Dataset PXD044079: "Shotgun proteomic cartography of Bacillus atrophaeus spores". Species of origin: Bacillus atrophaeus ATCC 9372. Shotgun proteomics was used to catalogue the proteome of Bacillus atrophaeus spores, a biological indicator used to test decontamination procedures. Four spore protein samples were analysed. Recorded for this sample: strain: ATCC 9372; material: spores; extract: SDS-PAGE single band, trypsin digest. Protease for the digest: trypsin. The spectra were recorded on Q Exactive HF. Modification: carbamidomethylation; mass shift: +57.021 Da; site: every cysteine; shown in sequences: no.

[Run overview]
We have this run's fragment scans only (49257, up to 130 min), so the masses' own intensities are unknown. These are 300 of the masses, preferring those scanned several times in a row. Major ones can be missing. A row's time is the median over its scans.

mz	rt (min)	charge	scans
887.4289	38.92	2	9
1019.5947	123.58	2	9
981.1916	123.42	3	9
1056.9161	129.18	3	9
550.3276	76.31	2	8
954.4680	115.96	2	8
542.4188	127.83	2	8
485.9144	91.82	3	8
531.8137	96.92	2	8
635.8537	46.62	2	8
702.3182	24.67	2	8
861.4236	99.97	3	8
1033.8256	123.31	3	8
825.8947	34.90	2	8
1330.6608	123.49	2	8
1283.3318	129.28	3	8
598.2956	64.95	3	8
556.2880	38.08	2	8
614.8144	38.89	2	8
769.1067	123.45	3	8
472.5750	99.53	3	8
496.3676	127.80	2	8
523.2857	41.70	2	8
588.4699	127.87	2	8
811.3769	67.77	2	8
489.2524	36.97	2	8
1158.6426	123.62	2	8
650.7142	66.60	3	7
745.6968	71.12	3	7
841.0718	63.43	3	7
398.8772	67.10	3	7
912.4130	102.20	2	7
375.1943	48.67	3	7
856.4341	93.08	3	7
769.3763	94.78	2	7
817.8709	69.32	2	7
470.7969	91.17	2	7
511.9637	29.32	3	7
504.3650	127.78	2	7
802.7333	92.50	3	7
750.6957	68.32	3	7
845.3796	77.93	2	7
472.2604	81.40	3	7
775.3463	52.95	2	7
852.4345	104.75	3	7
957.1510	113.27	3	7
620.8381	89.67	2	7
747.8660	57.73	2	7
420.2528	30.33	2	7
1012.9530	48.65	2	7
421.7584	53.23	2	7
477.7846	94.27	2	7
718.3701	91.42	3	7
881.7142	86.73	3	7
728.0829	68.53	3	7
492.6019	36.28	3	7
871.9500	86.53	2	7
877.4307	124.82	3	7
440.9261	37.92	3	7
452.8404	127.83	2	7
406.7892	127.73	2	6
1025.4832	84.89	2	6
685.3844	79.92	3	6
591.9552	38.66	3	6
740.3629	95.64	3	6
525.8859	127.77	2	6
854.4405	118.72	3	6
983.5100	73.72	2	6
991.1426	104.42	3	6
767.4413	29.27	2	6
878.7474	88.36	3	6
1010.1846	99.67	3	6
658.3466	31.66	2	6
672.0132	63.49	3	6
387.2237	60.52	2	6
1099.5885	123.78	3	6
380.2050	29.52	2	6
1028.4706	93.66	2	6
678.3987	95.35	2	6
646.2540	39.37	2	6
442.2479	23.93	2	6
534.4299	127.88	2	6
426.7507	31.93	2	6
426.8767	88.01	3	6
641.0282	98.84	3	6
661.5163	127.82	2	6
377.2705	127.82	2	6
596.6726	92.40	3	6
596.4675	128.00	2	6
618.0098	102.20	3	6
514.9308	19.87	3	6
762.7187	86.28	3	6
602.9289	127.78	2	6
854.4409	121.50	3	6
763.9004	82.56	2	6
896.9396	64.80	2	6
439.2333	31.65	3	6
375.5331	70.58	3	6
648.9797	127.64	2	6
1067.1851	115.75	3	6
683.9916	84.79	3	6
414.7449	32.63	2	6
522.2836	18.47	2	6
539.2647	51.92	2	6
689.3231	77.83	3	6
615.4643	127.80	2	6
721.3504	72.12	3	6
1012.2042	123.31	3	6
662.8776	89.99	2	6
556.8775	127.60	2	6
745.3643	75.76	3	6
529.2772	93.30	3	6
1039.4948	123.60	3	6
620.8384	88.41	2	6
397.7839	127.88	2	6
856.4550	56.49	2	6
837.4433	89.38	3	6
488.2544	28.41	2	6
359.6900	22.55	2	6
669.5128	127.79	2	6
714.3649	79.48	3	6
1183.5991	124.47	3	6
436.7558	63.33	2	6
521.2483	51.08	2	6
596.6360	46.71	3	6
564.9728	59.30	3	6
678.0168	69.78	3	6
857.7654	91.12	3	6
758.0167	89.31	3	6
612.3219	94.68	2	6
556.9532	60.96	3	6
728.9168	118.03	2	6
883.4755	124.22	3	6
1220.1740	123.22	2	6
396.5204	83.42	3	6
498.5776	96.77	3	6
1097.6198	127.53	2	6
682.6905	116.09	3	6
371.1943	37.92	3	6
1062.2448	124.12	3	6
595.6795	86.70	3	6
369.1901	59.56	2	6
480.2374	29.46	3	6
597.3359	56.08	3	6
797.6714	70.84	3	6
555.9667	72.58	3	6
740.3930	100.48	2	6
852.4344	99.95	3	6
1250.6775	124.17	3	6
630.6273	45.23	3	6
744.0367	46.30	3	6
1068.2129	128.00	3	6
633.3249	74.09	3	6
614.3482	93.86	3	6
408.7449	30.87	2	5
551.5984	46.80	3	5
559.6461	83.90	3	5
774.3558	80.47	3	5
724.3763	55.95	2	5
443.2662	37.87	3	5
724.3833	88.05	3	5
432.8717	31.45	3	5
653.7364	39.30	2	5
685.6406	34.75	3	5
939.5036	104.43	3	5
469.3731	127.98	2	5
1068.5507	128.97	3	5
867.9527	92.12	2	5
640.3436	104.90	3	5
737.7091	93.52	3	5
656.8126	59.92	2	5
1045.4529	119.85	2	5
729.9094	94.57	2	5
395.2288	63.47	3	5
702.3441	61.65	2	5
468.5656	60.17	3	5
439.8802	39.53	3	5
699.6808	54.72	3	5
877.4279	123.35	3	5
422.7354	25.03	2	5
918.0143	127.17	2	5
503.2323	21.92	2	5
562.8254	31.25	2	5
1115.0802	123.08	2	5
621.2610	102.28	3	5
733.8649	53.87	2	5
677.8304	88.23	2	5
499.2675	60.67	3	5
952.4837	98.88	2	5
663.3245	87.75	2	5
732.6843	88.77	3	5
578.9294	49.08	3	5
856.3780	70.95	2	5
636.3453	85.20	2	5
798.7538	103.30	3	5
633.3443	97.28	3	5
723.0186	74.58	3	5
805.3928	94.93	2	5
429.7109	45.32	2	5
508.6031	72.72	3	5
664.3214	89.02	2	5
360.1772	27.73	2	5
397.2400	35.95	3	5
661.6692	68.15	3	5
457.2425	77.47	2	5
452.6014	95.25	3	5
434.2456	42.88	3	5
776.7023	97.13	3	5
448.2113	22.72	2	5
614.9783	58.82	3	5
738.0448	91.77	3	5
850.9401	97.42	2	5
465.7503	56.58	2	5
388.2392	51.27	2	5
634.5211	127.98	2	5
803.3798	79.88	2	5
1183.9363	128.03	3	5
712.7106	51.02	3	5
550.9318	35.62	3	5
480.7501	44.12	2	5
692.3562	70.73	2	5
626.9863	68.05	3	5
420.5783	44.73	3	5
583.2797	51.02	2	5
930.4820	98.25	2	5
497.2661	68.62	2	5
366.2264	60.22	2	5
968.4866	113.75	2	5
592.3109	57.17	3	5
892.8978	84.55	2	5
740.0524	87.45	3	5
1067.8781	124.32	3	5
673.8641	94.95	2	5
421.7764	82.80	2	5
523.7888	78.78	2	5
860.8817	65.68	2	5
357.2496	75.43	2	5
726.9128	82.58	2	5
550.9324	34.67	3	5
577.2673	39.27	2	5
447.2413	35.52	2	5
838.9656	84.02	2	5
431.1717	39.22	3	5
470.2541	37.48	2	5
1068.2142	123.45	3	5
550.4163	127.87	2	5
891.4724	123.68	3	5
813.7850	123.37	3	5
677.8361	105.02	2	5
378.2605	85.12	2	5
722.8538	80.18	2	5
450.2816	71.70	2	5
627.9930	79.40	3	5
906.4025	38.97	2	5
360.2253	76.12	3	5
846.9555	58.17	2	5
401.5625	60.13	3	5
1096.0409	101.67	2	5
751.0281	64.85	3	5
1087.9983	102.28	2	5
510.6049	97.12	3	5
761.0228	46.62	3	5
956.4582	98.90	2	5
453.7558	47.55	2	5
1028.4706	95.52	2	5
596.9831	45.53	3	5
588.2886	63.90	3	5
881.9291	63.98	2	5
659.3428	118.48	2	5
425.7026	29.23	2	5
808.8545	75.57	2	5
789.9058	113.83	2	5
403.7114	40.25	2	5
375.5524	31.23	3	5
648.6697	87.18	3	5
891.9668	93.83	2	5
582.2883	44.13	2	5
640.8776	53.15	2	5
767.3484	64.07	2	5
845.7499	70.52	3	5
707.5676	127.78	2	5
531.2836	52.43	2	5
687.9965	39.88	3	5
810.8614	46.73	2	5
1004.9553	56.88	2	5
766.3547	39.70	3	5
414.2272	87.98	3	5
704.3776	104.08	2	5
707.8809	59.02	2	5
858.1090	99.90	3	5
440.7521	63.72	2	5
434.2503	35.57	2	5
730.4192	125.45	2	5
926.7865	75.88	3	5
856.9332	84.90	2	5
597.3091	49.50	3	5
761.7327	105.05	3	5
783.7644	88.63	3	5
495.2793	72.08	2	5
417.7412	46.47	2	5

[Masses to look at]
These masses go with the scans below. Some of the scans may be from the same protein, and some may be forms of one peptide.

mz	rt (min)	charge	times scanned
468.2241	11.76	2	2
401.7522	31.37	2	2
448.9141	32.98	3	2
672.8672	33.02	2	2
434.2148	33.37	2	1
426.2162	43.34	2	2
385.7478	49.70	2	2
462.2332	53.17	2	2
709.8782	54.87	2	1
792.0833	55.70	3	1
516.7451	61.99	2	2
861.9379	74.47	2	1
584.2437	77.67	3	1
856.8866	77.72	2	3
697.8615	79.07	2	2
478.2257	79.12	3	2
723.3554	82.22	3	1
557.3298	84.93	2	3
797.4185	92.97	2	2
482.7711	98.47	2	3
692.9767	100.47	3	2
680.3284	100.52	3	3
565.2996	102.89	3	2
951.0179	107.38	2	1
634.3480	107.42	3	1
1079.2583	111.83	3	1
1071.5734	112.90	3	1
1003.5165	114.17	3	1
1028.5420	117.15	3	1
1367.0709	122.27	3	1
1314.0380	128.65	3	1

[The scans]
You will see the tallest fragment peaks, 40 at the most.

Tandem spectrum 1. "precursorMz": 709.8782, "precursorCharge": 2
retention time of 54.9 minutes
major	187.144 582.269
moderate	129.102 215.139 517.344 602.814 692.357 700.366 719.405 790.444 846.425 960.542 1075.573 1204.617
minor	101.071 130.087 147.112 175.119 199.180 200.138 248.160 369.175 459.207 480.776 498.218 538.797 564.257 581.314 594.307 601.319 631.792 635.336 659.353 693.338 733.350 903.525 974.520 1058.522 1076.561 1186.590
Top hit: TLEDGLASDRITK
Chance of being right: 99%
Lower-ranked matches: none in contention
Protein: Homoserine dehydrogenase (BATR1942_13955, A0ABM5M0Z4)
Fragment annotation:
129.102,y1-H2O
130.087,y1-NH3
147.112,y1
187.144,a2
215.139,b2
248.160,y2
459.207,b4
480.776,y9(2+)
498.218,b5-H2O
517.344,y4
602.814,y11(2+)
659.353,y12(2+)
719.405,y6
790.444,y7
903.525,y8
960.542,y9
1058.522,b10
1075.573,y10
1186.590,y11-H2O
1204.617,y11

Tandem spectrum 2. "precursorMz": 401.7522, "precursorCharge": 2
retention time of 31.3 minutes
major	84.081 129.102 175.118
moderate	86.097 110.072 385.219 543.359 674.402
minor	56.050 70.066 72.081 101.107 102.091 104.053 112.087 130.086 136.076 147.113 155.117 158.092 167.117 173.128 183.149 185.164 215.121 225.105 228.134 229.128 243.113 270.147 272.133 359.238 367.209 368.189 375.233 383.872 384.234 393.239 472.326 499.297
Top hit: KMAILAR
Chance of being right: 99%
Lower-ranked matches: none in contention
Protein: Homoserine dehydrogenase (BATR1942_13955, A0ABM5M0Z4)
Fragment annotation:
84.081,K-NH3 immonium
86.097,L/I immonium
101.107,a1
104.053,M immonium
112.087,R-NH3 immonium
158.092,y1-NH3
175.118,y1
229.128,y2-NH3
243.113,b2-NH3
359.238,y3
393.239,parent-NH3(2+)
472.326,y4
543.359,y5
674.402,y6

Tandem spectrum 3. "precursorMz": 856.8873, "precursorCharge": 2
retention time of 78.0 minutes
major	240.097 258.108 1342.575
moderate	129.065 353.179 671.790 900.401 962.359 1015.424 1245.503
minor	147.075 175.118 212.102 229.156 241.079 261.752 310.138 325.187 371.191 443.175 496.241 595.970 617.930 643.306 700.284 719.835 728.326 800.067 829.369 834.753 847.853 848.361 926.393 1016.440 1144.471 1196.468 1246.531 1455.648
Top hit: EQLPTEDEQFDAYK
Chance of being right: 99%
Lower-ranked matches: none in contention
Protein: Phosphoenolpyruvate-protein phosphotransferase (BATR1942_04720, A0ABM5LVL8)
Fragment annotation:
240.097,b2-H2O
241.079,b2-NH3
258.108,b2
353.179,b3-H2O
371.191,b3
443.175,int(PTED)
496.241,y4
643.306,y5
671.790,y11(2+)
728.326,y12(2+)
848.361,parent-NH3(2+)
900.401,y7
1015.424,y8
1144.471,y9
1245.503,y10
1342.575,y11
1455.648,y12

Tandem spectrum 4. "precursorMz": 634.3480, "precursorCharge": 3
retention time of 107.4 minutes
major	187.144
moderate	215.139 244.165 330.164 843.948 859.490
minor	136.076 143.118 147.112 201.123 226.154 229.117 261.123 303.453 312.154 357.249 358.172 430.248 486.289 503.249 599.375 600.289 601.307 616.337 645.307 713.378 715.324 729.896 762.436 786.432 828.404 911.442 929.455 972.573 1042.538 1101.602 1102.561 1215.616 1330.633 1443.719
Top hit: TLDIGGDKELPYLELPK
Chance of being right: 99%
Lower-ranked matches: none in contention
Protein: Phosphoenolpyruvate-protein phosphotransferase (BATR1942_04720, A0ABM5LVL8)
Fragment annotation:
136.076,Y immonium
147.112,y1
187.144,a2
201.123,int(LD-CO)
215.139,b2
226.154,y2-H2O
229.117,int(LD)
244.165,y2
261.123,int(PY)
312.154,b3-H2O
330.164,b3
357.249,y3
358.172,int(GGDK)
430.248,y7(2+)
486.289,y4
503.249,int(ELPY)
599.375,y5
616.337,int(PYLEL)
729.896,y13(2+)
762.436,y6
786.432,y14(2+)
843.948,y15(2+)
859.490,y7
911.442,b9-H2O
929.455,b9
972.573,y8
1042.538,b10

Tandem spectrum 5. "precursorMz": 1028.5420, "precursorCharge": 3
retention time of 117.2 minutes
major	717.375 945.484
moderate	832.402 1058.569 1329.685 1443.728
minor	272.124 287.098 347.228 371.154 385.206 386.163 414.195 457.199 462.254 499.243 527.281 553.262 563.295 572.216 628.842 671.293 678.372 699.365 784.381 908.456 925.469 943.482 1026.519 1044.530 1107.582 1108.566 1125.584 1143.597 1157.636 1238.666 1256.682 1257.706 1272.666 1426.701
Top hit: TATGTIQNGVTVIVDGINGDVIIDPSADTVK
Chance of being right: 90%
Lower-ranked matches: none in contention
Protein: Phosphoenolpyruvate-protein phosphotransferase (BATR1942_04720, A0ABM5LVL8)
Fragment annotation:
272.124,int(VDG)
287.098,int(NGD)
347.228,y3
371.154,int(DPSA)
385.206,int(IVDG)
386.163,int(NGDV)
414.195,b5-H2O
462.254,y4
527.281,b6-H2O
699.365,y7-H2O
717.375,y7
832.402,y8
925.469,b10-H2O
943.482,b10
945.484,y9
1026.519,b11-H2O
1044.530,b11
1058.569,y10
1125.584,b12-H2O
1143.597,b12
1157.636,y11
1238.666,b13-H2O
1256.682,b13
1272.666,y12
1329.685,y13
1426.701,y14-NH3
1443.728,y14

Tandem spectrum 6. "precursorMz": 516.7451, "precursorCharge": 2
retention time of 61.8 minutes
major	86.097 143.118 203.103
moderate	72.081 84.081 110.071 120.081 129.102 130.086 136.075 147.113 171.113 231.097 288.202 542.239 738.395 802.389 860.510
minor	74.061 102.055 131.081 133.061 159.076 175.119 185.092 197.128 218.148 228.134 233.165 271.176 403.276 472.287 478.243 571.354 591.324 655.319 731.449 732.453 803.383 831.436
Top hit: TEFLYM[Oxidation]GR
Chance of being right: 99%
Lower-ranked matches: none in contention
Protein: Phosphoenolpyruvate-protein phosphotransferase (BATR1942_04720, A0ABM5LVL8)
Fragment annotation:
74.061,a1
86.097,L/I immonium
102.055,E immonium
120.081,F immonium
136.075,Y immonium
175.119,y1
203.103,a2
231.097,b2
478.243,y4-CH4SO
542.239,y4
591.324,y5-CH4SO
655.319,y5
738.395,y6-CH4SO
802.389,y6

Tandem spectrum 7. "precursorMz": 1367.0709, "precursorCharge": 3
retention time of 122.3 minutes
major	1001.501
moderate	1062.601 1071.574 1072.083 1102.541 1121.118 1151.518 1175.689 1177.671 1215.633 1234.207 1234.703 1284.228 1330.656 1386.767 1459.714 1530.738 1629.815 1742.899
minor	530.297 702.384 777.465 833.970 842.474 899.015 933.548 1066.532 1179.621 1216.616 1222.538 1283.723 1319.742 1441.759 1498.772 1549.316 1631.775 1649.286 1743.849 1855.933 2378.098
Top hit: RVTGHLLGVEIPNPSLISEEVIIVAEDLTPSDTAQLNR as its M+3 isotope
Chance of being right: 99%
Lower-ranked matches: none in contention
Protein: Phosphoenolpyruvate-protein phosphotransferase (BATR1942_04720, A0ABM5LVL8)
Fragment annotation:
530.297,y4
702.384,y6
777.465,b7
833.970,b16-NH3(2+)
842.474,b16(2+)
899.015,b17(2+)
933.548,b9
1001.501,y9
1062.601,b10
1071.574,b20(2+)
1072.083,b20(2+) M+1
1102.541,y10
1121.118,b21(2+)
1175.689,b11
1177.671,b22(2+)
1215.633,y11
1234.207,b23(2+)
1234.703,b23(2+) M+1
1283.723,b24(2+)
1284.228,b24(2+) M+1
1330.656,y12
1386.767,b13
1459.714,y13
1530.738,y14
1629.815,y15
1742.899,y16

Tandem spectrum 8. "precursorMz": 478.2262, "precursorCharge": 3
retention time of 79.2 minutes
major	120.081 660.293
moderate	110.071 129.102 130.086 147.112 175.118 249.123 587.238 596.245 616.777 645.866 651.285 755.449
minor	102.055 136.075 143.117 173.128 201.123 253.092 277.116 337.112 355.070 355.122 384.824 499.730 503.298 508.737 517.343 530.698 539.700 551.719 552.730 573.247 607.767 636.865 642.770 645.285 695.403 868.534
Top hit: ISSESVNAEFALK, carrying a calcium ion in place of two protons (+37.947 Da) at an undetermined site
Chance of being right: 40%
Lower-ranked matches: none in contention
Protein: Phosphoenolpyruvate-protein phosphotransferase (BATR1942_04720, A0ABM5LVL8), if the peptide is right
Fragment annotation:
102.055,E immonium
120.081,F immonium
129.102,y1-H2O
130.086,y1-NH3
147.112,y1
173.128,a2
201.123,b2
499.730,y9-H2O(2+)
508.737,y9(2+)
607.767,y11-H2O(2+)
616.777,y11(2+)
645.285,y5
651.285,y12-H2O(2+)
660.293,y12(2+)

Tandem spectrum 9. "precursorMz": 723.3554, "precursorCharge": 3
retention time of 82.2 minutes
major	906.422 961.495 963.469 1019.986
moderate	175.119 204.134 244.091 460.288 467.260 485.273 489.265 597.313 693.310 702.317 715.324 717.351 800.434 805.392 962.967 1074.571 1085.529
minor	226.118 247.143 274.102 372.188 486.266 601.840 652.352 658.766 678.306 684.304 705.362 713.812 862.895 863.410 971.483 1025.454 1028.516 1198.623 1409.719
Top hit: KNISDSEAEVSRFEDAITR as its M+1 isotope
Chance of being right: 85%
Lower-ranked matches: KN[Deamidated]ISDSEAEVSRFEDAITR 5%
The extra dalton could be deamidation or an isotope peak.
Protein: Phosphoenolpyruvate-protein phosphotransferase (BATR1942_04720, A0ABM5LVL8)
Fragment annotation (best match):
175.119,y1
226.118,b2-NH3
460.288,y4
597.313,y10(2+)
717.351,parent-NH3(3+)
805.392,y14(2+)
906.422,y16(2+)
962.967,y17(2+)
963.469,y17(2+) M+1
1019.986,y18(2+)

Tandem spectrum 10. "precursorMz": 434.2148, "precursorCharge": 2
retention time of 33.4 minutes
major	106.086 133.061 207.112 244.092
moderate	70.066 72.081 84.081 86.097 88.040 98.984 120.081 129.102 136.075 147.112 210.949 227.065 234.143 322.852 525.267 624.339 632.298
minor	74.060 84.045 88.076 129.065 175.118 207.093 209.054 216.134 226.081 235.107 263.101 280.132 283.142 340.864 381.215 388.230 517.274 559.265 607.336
Top hit: DQVGSFSK
Chance of being right: 99%
Lower-ranked matches: none in contention
Protein: Homoserine dehydrogenase (BATR1942_13955, A0ABM5M0Z4)
Fragment annotation:
72.081,V immonium
84.045,Q-NH3 immonium
84.081,K-NH3 immonium
88.040,a1
120.081,F immonium
129.102,y1-H2O
147.112,y1
216.134,y2-H2O
226.081,b2-H2O
227.065,b2-NH3
234.143,y2
244.092,b2
381.215,y3
525.267,y5
624.339,y6

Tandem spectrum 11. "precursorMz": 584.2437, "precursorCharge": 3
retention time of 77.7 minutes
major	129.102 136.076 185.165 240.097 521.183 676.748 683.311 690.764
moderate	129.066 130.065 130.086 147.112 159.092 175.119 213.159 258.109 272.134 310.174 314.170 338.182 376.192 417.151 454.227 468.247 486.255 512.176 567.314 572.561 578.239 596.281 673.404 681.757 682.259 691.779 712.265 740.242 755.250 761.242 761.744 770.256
Top hit: EQLPTEDEQFDAYK, carrying a calcium ion in place of two protons (+37.947 Da) at an undetermined site
Chance of being right: 40%
Lower-ranked matches: none in contention
Protein: Phosphoenolpyruvate-protein phosphotransferase (BATR1942_04720, A0ABM5LVL8), if the peptide is right
Fragment annotation:
129.102,y1-H2O
130.086,y1-NH3
136.076,Y immonium
147.112,y1
240.097,b2-H2O
258.109,b2
310.174,y2
468.247,b4
578.239,parent-H2O(3+)
681.757,y11-H2O(2+)
682.259,y11-NH3(2+)
690.764,y11(2+)

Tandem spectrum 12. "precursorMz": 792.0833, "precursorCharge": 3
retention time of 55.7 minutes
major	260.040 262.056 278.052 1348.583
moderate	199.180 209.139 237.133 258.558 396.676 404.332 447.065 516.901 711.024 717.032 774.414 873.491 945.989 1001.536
Top hit: IIQEHQDKLMHQVGCPVTIK
Chance of being right: 60%
Lower-ranked matches: none in contention
Protein: Homoserine dehydrogenase (BATR1942_13955, A0ABM5M0Z4), if the peptide is right
Fragment annotation:
199.180,a2
774.414,y7
873.491,y8
945.989,y16(2+)
1001.536,y9

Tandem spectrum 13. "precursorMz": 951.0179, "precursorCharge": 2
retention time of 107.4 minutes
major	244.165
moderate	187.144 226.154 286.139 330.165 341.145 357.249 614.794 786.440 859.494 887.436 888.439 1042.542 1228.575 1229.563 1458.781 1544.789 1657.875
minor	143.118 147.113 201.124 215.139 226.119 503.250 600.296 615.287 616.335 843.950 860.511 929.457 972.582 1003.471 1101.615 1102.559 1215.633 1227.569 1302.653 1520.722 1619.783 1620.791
Same neutral mass as scan 4, in a different charge state and at about the same time. Shared peaks include scan 4's b10, y1, y2, y3, y7, y8, y14(2+) and y15(2+).
Top hit: TLDIGGDKELPYLELPK
Chance of being right: 99%
Lower-ranked matches: none in contention
Protein: Phosphoenolpyruvate-protein phosphotransferase (BATR1942_04720, A0ABM5LVL8)
Fragment annotation:
147.113,y1
187.144,a2
215.139,b2
226.154,y2-H2O
244.165,y2
286.139,int(DIG)
330.165,b3
357.249,y3
503.250,int(ELPY)
616.335,int(PYLEL)
786.440,y14(2+)
843.950,y15(2+)
859.494,y7
929.457,b9
972.582,y8
1042.542,b10
1101.615,y9
1302.653,b12
1458.781,y13
1544.789,b14
1657.875,b15

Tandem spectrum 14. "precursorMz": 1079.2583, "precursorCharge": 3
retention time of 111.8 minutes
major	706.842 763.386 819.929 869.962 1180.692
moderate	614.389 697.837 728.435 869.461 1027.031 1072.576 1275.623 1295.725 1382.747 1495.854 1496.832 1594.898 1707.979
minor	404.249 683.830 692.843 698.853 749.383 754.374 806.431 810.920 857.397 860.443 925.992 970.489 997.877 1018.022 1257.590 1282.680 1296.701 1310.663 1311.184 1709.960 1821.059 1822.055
Top hit: ELGQDKADIFSAHLLVLSDPELLNPIKEK as its M+3 isotope
Chance of being right: 90%
Lower-ranked matches: none in contention
Protein: Phosphoenolpyruvate-protein phosphotransferase (BATR1942_04720, A0ABM5LVL8)
Fragment annotation:
404.249,y3
614.389,y5
697.837,b13-H2O(2+)
706.842,b13(2+)
728.435,y6
754.374,b14-H2O(2+)
763.386,b14(2+)
810.920,b15-H2O(2+)
819.929,b15(2+)
857.397,b8
860.443,b16-H2O(2+)
869.461,b16(2+)
869.962,b16(2+) M+1
925.992,b17(2+)
970.489,b9
1018.022,b19-H2O(2+)
1027.031,b19(2+)
1072.576,parent-NH3(3+)
1180.692,y10
1257.590,b12-H2O
1275.623,b12
1295.725,y11
1382.747,y12
1495.854,y13
1594.898,y14
1707.979,y15
1821.059,y16
1822.055,y16 M+1

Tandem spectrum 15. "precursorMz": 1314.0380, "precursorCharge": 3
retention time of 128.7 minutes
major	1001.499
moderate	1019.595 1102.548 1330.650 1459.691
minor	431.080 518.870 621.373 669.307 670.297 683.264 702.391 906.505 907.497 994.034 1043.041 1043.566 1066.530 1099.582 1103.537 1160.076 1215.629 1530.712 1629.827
Top hit: VTGHLLGVEIPNPSLISEEVIIVAEDLTPSDTAQLNR
Chance of being right: 90%
Lower-ranked matches: none in contention
Protein: Phosphoenolpyruvate-protein phosphotransferase (BATR1942_04720, A0ABM5LVL8)
Fragment annotation:
621.373,b6
702.391,y6
906.505,b9
1001.499,y9
1019.595,b10
1102.548,y10
1215.629,y11
1330.650,y12
1459.691,y13
1530.712,y14
1629.827,y15

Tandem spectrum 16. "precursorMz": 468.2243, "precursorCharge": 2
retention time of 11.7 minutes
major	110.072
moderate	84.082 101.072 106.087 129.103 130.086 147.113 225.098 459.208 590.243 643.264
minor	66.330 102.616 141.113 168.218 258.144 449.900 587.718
Top hit: HSAYMAQK
Chance of being right: 90%
Lower-ranked matches: none in contention
Protein: Phosphoenolpyruvate-protein phosphotransferase (BATR1942_04720, A0ABM5LVL8)
Fragment annotation:
84.082,K-NH3 immonium
101.072,Q immonium
110.072,H immonium
129.103,y1-H2O
130.086,y1-NH3
147.113,y1
225.098,b2
258.144,y2-NH3
590.243,b5
643.264,b6-H2O

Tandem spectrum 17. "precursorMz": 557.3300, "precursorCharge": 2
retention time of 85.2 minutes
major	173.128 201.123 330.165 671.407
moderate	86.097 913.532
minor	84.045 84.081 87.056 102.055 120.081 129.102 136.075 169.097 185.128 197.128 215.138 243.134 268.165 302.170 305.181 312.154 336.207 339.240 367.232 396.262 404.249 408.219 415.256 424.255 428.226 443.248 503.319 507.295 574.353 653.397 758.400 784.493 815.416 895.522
Top hit: SLEIPAVVGTK
Chance of being right: 99%
Lower-ranked matches: none in contention
Protein: Phosphoenolpyruvate-protein phosphotransferase (BATR1942_04720, A0ABM5LVL8)
Fragment annotation:
84.045,E-H2O immonium
84.081,K-NH3 immonium
86.097,L/I immonium
102.055,E immonium
129.102,y1-H2O
169.097,int(PA)
173.128,a2
201.123,b2
215.138,int(LE-CO)
243.134,int(LE)
268.165,int(PAV)
302.170,a3
305.181,y3
312.154,b3-H2O
330.165,b3
336.207,y7(2+)
367.232,int(PAVV)
404.249,y4
415.256,a4
424.255,int(PAVVG)
443.248,b4
503.319,y5
574.353,y6
653.397,y7-H2O
671.407,y7
784.493,y8
895.522,y9-H2O
913.532,y9

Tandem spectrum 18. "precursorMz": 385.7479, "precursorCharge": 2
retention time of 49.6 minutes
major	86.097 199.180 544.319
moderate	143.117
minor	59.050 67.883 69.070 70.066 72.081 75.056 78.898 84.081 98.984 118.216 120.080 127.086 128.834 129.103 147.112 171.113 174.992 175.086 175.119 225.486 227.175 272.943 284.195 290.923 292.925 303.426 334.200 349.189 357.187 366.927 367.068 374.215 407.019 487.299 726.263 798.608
Top hit: LIGIAQR
Chance of being right: 95%
Lower-ranked matches: none in contention
Protein: Homoserine dehydrogenase (BATR1942_13955, A0ABM5M0Z4)
Fragment annotation:
86.097,L/I immonium
143.117,int(IG-CO)
171.113,int(IG)
175.119,y1
199.180,a2
227.175,b2
284.195,b3
357.187,y3-NH3
374.215,y3
487.299,y4
544.319,y5

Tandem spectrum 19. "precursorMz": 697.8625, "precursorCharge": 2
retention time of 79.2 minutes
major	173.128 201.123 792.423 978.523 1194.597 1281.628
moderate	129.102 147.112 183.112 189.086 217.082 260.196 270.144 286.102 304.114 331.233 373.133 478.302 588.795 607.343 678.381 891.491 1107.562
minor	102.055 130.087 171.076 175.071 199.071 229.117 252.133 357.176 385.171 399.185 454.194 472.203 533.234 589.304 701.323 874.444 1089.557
Top hit: ISSESVNAEFALK
Chance of being right: 99%
Lower-ranked matches: none in contention
Protein: Phosphoenolpyruvate-protein phosphotransferase (BATR1942_04720, A0ABM5LVL8)
Fragment annotation:
102.055,E immonium
129.102,y1-H2O
130.087,y1-NH3
147.112,y1
173.128,a2
175.071,int(SS)
183.112,b2-H2O
189.086,int(SE-CO)
199.071,int(SE-H2O)
201.123,b2
217.082,int(SE)
260.196,y2
270.144,b3-H2O
286.102,int(SSE-H2O)
304.114,int(SSE)
331.233,y3
399.185,b4-H2O
478.302,y4
588.795,y11-H2O(2+)
607.343,y5
678.381,y6
792.423,y7
891.491,y8
978.523,y9
1089.557,y10-H2O
1107.562,y10
1194.597,y11
1281.628,y12

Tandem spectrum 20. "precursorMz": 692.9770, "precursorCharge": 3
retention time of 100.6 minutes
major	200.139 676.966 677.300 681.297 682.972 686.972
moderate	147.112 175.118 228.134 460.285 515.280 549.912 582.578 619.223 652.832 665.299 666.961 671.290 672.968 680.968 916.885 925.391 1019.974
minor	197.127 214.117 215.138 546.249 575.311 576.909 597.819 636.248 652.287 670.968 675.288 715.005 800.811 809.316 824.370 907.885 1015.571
Top hit: NISDSEAEVSRFEDAITR plus a calcium ion in place of two protons (+37.947 Da), site not determined
Chance of being right: 40%
Lower-ranked matches: none in contention
Protein: Phosphoenolpyruvate-protein phosphotransferase (BATR1942_04720, A0ABM5LVL8), if the peptide is right
Fragment annotation:
175.118,y1
200.139,a2
228.134,b2
460.285,y4
575.311,y5
652.832,y11-H2O(2+)
686.972,parent-H2O(3+)
800.811,b14-NH3(2+)
809.316,b14(2+)
824.370,y14(2+)
916.885,y16-NH3(2+)
925.391,y16(2+)

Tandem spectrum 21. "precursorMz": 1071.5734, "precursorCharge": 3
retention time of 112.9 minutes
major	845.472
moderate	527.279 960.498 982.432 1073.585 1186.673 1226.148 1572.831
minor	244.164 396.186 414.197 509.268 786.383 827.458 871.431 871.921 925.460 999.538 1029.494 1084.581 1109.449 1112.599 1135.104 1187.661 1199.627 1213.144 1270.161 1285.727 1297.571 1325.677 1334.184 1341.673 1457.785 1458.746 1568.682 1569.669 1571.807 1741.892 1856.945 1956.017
Top hit: TATGTIQNGVTVIVDGINGDVIIDPSADTVKK as its M+1 isotope
Chance of being right: 85%
Lower-ranked matches: none in contention
Protein: Phosphoenolpyruvate-protein phosphotransferase (BATR1942_04720, A0ABM5LVL8)
Fragment annotation:
414.197,b5-H2O
527.279,b6-H2O
827.458,y8-H2O
845.472,y8
925.460,b10-H2O
960.498,y9
1073.585,y10
1084.581,y21(2+)
1135.104,y22(2+)
1186.673,y11
1213.144,y24(2+)
1270.161,y25(2+)
1285.727,y12
1325.677,y26-NH3(2+)
1334.184,y26(2+)
1457.785,y14
1571.807,y15
1741.892,y17
1856.945,y18
1956.017,y19

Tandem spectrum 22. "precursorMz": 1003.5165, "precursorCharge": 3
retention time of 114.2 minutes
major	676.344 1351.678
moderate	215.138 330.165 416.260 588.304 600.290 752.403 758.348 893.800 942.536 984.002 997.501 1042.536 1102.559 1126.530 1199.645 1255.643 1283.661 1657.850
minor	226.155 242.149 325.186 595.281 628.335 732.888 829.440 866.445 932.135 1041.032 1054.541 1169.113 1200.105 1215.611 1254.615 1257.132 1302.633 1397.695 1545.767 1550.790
Relative to scan 4, this peptide measures about 1107.51 Da heavier. Recurring here: scan 4's b2, b3 and b10. Moved by the same mass, divided by the ion's charge: that scan's y1 to 1254.615 (y10 here), y2 to 1351.678 (y11 here), y7(2+) to 984.002 (y16(2+) here), y13(2+) to 1283.661 (y22(2+) here), y15(2+) to 1397.695 (y24(2+) here).
Top hit: TLDIGGDKELPYLELPKEMNPFLGYR
Chance of being right: 99%
Lower-ranked matches: none in contention
Protein: Phosphoenolpyruvate-protein phosphotransferase (BATR1942_04720, A0ABM5LVL8)
Fragment annotation:
215.138,b2
226.155,int(PK)
330.165,b3
676.344,y11(2+)
732.888,y12(2+)
752.403,y6
829.440,b15(2+)
866.445,y7
893.800,y23(3+)
932.135,y24(3+)
984.002,y16(2+)
997.501,y8
1042.536,b10
1126.530,y9
1169.113,y19(2+)
1254.615,y10
1283.661,y22(2+)
1302.633,b12
1351.678,y11
1397.695,y24(2+)
1657.850,b15

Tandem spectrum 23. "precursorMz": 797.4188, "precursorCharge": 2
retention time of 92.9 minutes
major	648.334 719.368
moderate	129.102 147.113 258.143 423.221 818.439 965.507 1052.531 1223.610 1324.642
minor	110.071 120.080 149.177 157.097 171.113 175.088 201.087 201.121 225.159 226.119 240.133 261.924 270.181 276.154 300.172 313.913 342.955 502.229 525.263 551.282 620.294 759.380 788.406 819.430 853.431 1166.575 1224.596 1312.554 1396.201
Top hit: LGVTGNSFVAPQFEK
Chance of being right: 99%
Lower-ranked matches: none in contention
Protein: Homoserine dehydrogenase (BATR1942_13955, A0ABM5M0Z4)
Fragment annotation:
120.080,F immonium
129.102,y1-H2O
147.113,y1
157.097,int(GV)
171.113,b2
201.121,int(VT)
226.119,int(PQ)
258.143,y2-H2O
270.181,b3
276.154,y2
423.221,y3
502.229,int(PQFE)
525.263,b6-NH3
551.282,y4
648.334,y5
719.368,y6
788.406,parent-H2O(2+)
818.439,y7
965.507,y8
1052.531,y9
1166.575,y10
1223.610,y11
1324.642,y12

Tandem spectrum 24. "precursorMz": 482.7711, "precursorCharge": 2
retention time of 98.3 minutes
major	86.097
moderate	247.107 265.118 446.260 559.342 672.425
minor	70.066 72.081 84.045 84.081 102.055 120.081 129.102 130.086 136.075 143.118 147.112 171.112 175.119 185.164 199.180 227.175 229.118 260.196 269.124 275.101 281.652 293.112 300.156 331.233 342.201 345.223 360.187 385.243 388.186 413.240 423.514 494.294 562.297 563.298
Top hit: EYLLDALK
Chance of being right: 99%
Lower-ranked matches: none in contention
Protein: Homoserine dehydrogenase (BATR1942_13955, A0ABM5M0Z4)
Fragment annotation:
84.045,E-H2O immonium
84.081,K-NH3 immonium
86.097,L/I immonium
102.055,a1
129.102,y1-H2O
130.086,y1-NH3
136.075,Y immonium
147.112,y1
199.180,int(LL-CO)
227.175,int(LL)
229.118,int(LD)
260.196,y2
265.118,a2
275.101,b2-H2O
293.112,b2
300.156,int(LDA)
331.233,y3
342.201,int(LLD)
388.186,b3-H2O
413.240,int(LLDA)
446.260,y4
559.342,y5
672.425,y6

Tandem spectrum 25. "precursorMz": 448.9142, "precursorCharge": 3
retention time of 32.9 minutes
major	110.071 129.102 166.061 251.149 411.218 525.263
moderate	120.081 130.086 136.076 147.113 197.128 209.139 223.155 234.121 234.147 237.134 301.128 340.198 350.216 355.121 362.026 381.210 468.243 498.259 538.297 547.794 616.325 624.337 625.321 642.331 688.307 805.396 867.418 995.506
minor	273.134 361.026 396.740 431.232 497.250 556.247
Compared with scan 10, the neutral mass is about 477.31 Da heavier. Recurring here: scan 10's y1, y2, y3, y5 and y6.
Top hit: IHVKDQVGSFSK
Chance of being right: 99%
Lower-ranked matches: none in contention
Protein: Homoserine dehydrogenase (BATR1942_13955, A0ABM5M0Z4)
Fragment annotation:
110.071,H immonium
120.081,F immonium
129.102,y1-H2O
130.086,y1-NH3
147.113,y1
209.139,int(HV-CO)
223.155,a2
234.147,y2
237.134,int(HV)
251.149,b2
350.216,b3
381.210,y3
411.218,y11(3+)
468.243,y4
498.259,y9(2+)
525.263,y5
547.794,y10(2+)
616.325,y11(2+)
624.337,y6
867.418,y8
995.506,y9

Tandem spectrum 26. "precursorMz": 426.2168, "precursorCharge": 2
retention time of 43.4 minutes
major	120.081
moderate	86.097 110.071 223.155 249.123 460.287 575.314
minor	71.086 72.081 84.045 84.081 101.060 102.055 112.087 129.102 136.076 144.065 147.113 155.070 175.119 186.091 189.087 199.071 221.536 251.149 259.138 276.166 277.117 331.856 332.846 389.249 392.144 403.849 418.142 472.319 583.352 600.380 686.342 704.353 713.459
Top hit: FEDAITR
Chance of being right: 99%
Lower-ranked matches: none in contention
Protein: Phosphoenolpyruvate-protein phosphotransferase (BATR1942_04720, A0ABM5LVL8)
Fragment annotation:
84.045,E-H2O immonium
86.097,L/I immonium
102.055,E immonium
112.087,R-NH3 immonium
120.081,F immonium
175.119,y1
249.123,a2
259.138,y2-NH3
276.166,y2
277.117,b2
389.249,y3
392.144,b3
460.287,y4
575.314,y5
686.342,y6-H2O
704.353,y6

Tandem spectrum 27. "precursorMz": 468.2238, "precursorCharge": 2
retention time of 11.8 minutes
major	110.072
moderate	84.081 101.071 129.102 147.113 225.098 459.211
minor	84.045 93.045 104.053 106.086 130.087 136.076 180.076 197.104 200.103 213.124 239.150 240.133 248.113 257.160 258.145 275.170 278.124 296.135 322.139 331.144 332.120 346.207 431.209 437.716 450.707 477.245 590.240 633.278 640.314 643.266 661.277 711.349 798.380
Same precursor as scan 16 and at about the same time. The peaks in common include scan 16's b2, b5 and y1.
Top hit: HSAYMAQK
Chance of being right: 99%
Lower-ranked matches: none in contention
Protein: Phosphoenolpyruvate-protein phosphotransferase (BATR1942_04720, A0ABM5LVL8)
Fragment annotation:
84.045,Q-NH3 immonium
84.081,K-NH3 immonium
101.071,Q immonium
104.053,M immonium
110.072,H immonium
129.102,y1-H2O
130.087,y1-NH3
136.076,Y immonium
147.113,y1
197.104,a2
200.103,int(AQ)
225.098,b2
257.160,y2-H2O
258.145,y2-NH3
275.170,y2
278.124,b3-H2O
296.135,b3
322.139,b6-H2O(2+)
331.144,b6(2+)
346.207,y3
477.245,y4
590.240,b5
633.278,a6
640.314,y5
643.266,b6-H2O
661.277,b6
711.349,y6
798.380,y7

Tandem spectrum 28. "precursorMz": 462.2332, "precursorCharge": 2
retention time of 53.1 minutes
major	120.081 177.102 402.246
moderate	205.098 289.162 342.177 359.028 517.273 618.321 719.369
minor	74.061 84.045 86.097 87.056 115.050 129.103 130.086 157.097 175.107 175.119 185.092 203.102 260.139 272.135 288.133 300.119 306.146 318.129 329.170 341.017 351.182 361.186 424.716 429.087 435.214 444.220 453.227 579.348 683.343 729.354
Top hit: GFTTDIGGR
Chance of being right: 99%
Lower-ranked matches: none in contention
Protein: Phosphoenolpyruvate-protein phosphotransferase (BATR1942_04720, A0ABM5LVL8)
Fragment annotation:
74.061,T immonium
86.097,L/I immonium
87.056,int(GG-CO)
115.050,int(GG)
120.081,F immonium
175.107,int(TT-CO)
175.119,y1
177.102,a2
185.092,int(TT-H2O)
203.102,int(TT)
205.098,b2
272.135,y3-NH3
288.133,b3-H2O
289.162,y3
300.119,int(TTD-H2O)
306.146,b3
318.129,int(TTD)
351.182,y7-H2O(2+)
402.246,y4
424.716,y8-H2O(2+)
453.227,parent-H2O(2+)
517.273,y5
618.321,y6
719.369,y7

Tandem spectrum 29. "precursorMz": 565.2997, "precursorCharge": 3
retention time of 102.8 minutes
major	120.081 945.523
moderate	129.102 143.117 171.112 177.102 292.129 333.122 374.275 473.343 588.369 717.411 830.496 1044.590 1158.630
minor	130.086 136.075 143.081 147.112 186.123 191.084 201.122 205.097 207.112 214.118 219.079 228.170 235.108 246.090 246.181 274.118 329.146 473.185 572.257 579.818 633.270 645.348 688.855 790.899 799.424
Top hit: LGFSMNVDLEDVKVK
Chance of being right: 99%
Lower-ranked matches: none in contention
Protein: Homoserine dehydrogenase (BATR1942_13955, A0ABM5M0Z4)
Fragment annotation:
120.081,F immonium
129.102,y1-H2O
130.086,y1-NH3
143.117,a2
147.112,y1
171.112,b2
177.102,int(GF-CO)
186.123,int(NV-CO)
191.084,int(SM-CO)
205.097,int(GF)
207.112,int(FS-CO)
214.118,int(NV)
219.079,int(SM)
228.170,y2-H2O
235.108,int(FS)
246.090,int(MN)
246.181,y2
274.118,int(GFS-H2O)
292.129,int(GFS)
329.146,int(NVD)
333.122,int(SMN)
374.275,y3
473.185,int(DLED)
473.343,y4
579.818,y10(2+)
588.369,y5
633.270,b6-NH3
688.855,y12(2+)
717.411,y6
790.899,y14(2+)
830.496,y7
945.523,y8
1044.590,y9
1158.630,y10

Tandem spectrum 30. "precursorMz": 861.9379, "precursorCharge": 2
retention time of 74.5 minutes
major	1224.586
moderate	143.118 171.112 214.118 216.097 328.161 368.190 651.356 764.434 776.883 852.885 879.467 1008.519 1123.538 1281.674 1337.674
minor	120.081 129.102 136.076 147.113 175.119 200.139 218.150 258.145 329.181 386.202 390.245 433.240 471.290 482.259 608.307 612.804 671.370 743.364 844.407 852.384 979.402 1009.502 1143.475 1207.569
Top hit: GISQITDEDINFSKR
Chance of being right: 99%
Lower-ranked matches: none in contention
Protein: Homoserine dehydrogenase (BATR1942_13955, A0ABM5M0Z4)
Fragment annotation:
120.081,F immonium
143.118,a2
171.112,b2
175.119,y1
216.097,int(SQ)
258.145,b3
329.181,int(ISQ)
368.190,b4-H2O
386.202,b4
390.245,y3
482.259,b5-NH3
612.804,y10(2+)
651.356,y5
764.434,y6
776.883,y13(2+)
844.407,b8
879.467,y7
1008.519,y8
1123.538,y9
1207.569,y10-NH3
1224.586,y10
1337.674,y11

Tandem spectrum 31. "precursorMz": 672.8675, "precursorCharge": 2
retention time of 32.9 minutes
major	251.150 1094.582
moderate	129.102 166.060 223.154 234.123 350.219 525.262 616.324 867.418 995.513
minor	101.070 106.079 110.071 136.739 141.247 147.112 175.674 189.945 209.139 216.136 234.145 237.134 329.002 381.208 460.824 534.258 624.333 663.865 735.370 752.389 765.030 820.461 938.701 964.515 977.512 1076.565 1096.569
Same neutral mass as scan 25, in a different charge state and at about the same time. Shared peaks include that scan's y1, y2, y3, y5, y6, y8, y9 and y11(2+).
Top hit: IHVKDQVGSFSK
Chance of being right: 99%
Lower-ranked matches: none in contention
Protein: Homoserine dehydrogenase (BATR1942_13955, A0ABM5M0Z4)
Fragment annotation:
101.070,Q immonium
110.071,H immonium
129.102,y1-H2O
147.112,y1
209.139,int(HV-CO)
216.136,y2-H2O
223.154,a2
234.145,y2
237.134,int(HV)
251.150,b2
350.219,b3
381.208,y3
525.262,y5
616.324,y11(2+)
624.333,y6
663.865,parent-H2O(2+)
735.370,y7-NH3
752.389,y7
820.461,b7
867.418,y8
964.515,b9
977.512,y9-H2O
995.513,y9
1076.565,y10-H2O
1094.582,y10

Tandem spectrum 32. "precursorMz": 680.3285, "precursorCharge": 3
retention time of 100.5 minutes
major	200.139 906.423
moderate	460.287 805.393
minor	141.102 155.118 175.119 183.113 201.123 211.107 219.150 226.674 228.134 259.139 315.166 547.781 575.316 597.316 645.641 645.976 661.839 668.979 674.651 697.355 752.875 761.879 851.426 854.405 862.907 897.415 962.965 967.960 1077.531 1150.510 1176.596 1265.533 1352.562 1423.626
Against scan 26, this peptide measures about 1187.54 Da heavier. Shared peaks include that scan's y1, y4 and y5.
Top hit: NISDSEAEVSRFEDAITR
Chance of being right: 99%
Lower-ranked matches: none in contention
Protein: Phosphoenolpyruvate-protein phosphotransferase (BATR1942_04720, A0ABM5LVL8)
Fragment annotation:
175.119,y1
183.113,int(IS-H2O)
200.139,a2
201.123,int(IS)
211.107,b2-NH3
228.134,b2
259.139,y2-NH3
315.166,b3
460.287,y4
547.781,y9(2+)
575.316,y5
597.316,y10(2+)
661.839,y11(2+)
674.651,parent-NH3(3+)
697.355,y12(2+)
752.875,y13-H2O(2+)
761.879,y13(2+)
805.393,y14(2+)
851.426,y7
862.907,y15(2+)
897.415,y16-H2O(2+)
906.423,y16(2+)
962.965,y17(2+)
1077.531,y9-NH3
1176.596,y10-NH3

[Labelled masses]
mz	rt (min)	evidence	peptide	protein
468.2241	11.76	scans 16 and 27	HSAYMAQK	Phosphoenolpyruvate-protein phosphotransferase (A0ABM5LVL8)
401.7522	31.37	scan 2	KMAILAR	Homoserine dehydrogenase (A0ABM5M0Z4)
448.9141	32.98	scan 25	IHVKDQVGSFSK	Homoserine dehydrogenase (A0ABM5M0Z4)
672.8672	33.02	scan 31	IHVKDQVGSFSK	Homoserine dehydrogenase (A0ABM5M0Z4)
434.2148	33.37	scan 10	DQVGSFSK	Homoserine dehydrogenase (A0ABM5M0Z4)
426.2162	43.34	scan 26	FEDAITR	Phosphoenolpyruvate-protein phosphotransferase (A0ABM5LVL8)
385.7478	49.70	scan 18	LIGIAQR	Homoserine dehydrogenase (A0ABM5M0Z4)
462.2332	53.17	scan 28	GFTTDIGGR	Phosphoenolpyruvate-protein phosphotransferase (A0ABM5LVL8)
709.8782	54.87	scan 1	TLEDGLASDRITK	Homoserine dehydrogenase (A0ABM5M0Z4)
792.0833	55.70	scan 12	IIQEHQDKLMHQVGCPVTIK (uncertain)	Homoserine dehydrogenase (A0ABM5M0Z4), if the peptide is right
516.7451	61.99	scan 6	TEFLYM[Oxidation]GR	Phosphoenolpyruvate-protein phosphotransferase (A0ABM5LVL8)
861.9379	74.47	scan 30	GISQITDEDINFSKR	Homoserine dehydrogenase (A0ABM5M0Z4)
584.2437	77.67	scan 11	EQLPTEDEQFDAYK + a calcium ion in place of two protons (+37.947 Da) (site open) (only a guess)	Phosphoenolpyruvate-protein phosphotransferase (A0ABM5LVL8), if the peptide is right
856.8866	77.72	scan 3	EQLPTEDEQFDAYK	Phosphoenolpyruvate-protein phosphotransferase (A0ABM5LVL8)
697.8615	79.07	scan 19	ISSESVNAEFALK	Phosphoenolpyruvate-protein phosphotransferase (A0ABM5LVL8)
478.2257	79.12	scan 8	ISSESVNAEFALK and a calcium ion in place of two protons (+37.947 Da), position not fixed by the fragments (only a guess)	Phosphoenolpyruvate-protein phosphotransferase (A0ABM5LVL8), if the peptide is right
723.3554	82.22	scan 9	KNISDSEAEVSRFEDAITR as its M+1 isotope	Phosphoenolpyruvate-protein phosphotransferase (A0ABM5LVL8)
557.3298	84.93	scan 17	SLEIPAVVGTK	Phosphoenolpyruvate-protein phosphotransferase (A0ABM5LVL8)
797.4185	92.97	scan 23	LGVTGNSFVAPQFEK	Homoserine dehydrogenase (A0ABM5M0Z4)
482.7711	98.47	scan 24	EYLLDALK	Homoserine dehydrogenase (A0ABM5M0Z4)
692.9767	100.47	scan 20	NISDSEAEVSRFEDAITR with a calcium ion in place of two protons (+37.947 Da) (unlocalised) (only a guess)	Phosphoenolpyruvate-protein phosphotransferase (A0ABM5LVL8), if the peptide is right
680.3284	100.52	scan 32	NISDSEAEVSRFEDAITR	Phosphoenolpyruvate-protein phosphotransferase (A0ABM5LVL8)
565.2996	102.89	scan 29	LGFSMNVDLEDVKVK	Homoserine dehydrogenase (A0ABM5M0Z4)
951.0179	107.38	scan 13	TLDIGGDKELPYLELPK	Phosphoenolpyruvate-protein phosphotransferase (A0ABM5LVL8)
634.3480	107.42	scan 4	TLDIGGDKELPYLELPK	Phosphoenolpyruvate-protein phosphotransferase (A0ABM5LVL8)
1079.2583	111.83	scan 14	ELGQDKADIFSAHLLVLSDPELLNPIKEK as its M+3 isotope	Phosphoenolpyruvate-protein phosphotransferase (A0ABM5LVL8)
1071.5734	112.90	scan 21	TATGTIQNGVTVIVDGINGDVIIDPSADTVKK as its M+1 isotope	Phosphoenolpyruvate-protein phosphotransferase (A0ABM5LVL8)
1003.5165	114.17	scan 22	TLDIGGDKELPYLELPKEMNPFLGYR	Phosphoenolpyruvate-protein phosphotransferase (A0ABM5LVL8)
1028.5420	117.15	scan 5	TATGTIQNGVTVIVDGINGDVIIDPSADTVK	Phosphoenolpyruvate-protein phosphotransferase (A0ABM5LVL8)
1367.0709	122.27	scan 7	RVTGHLLGVEIPNPSLISEEVIIVAEDLTPSDTAQLNR as its M+3 isotope	Phosphoenolpyruvate-protein phosphotransferase (A0ABM5LVL8)
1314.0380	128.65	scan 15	VTGHLLGVEIPNPSLISEEVIIVAEDLTPSDTAQLNR	Phosphoenolpyruvate-protein phosphotransferase (A0ABM5LVL8)

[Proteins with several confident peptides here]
- Scans 1, 2, 10, 18, 23, 24, 25, 29, 30 and 31: 9 peptides of Homoserine dehydrogenase (BATR1942_13955, A0ABM5M0Z4). These scans cover residues 88-95, 141-153, 205-241, 248-254, 323-337 and 353-364 of its 433 residues. Scan 12 may belong here too.
- Scans 3, 4, 5, 6, 7, 9, 13, 14, 15, 16, 17, 19, 21, 22, 26, 27, 28 and 32: 16 peptides of Phosphoenolpyruvate-protein phosphotransferase (BATR1942_04720, A0ABM5LVL8). These scans cover residues 31-49, 64-105, 136-173, 178-186, 196-238, 243-250, 297-318 and 333-358 of its 571 residues. Scans 8, 11 and 20 may belong here too.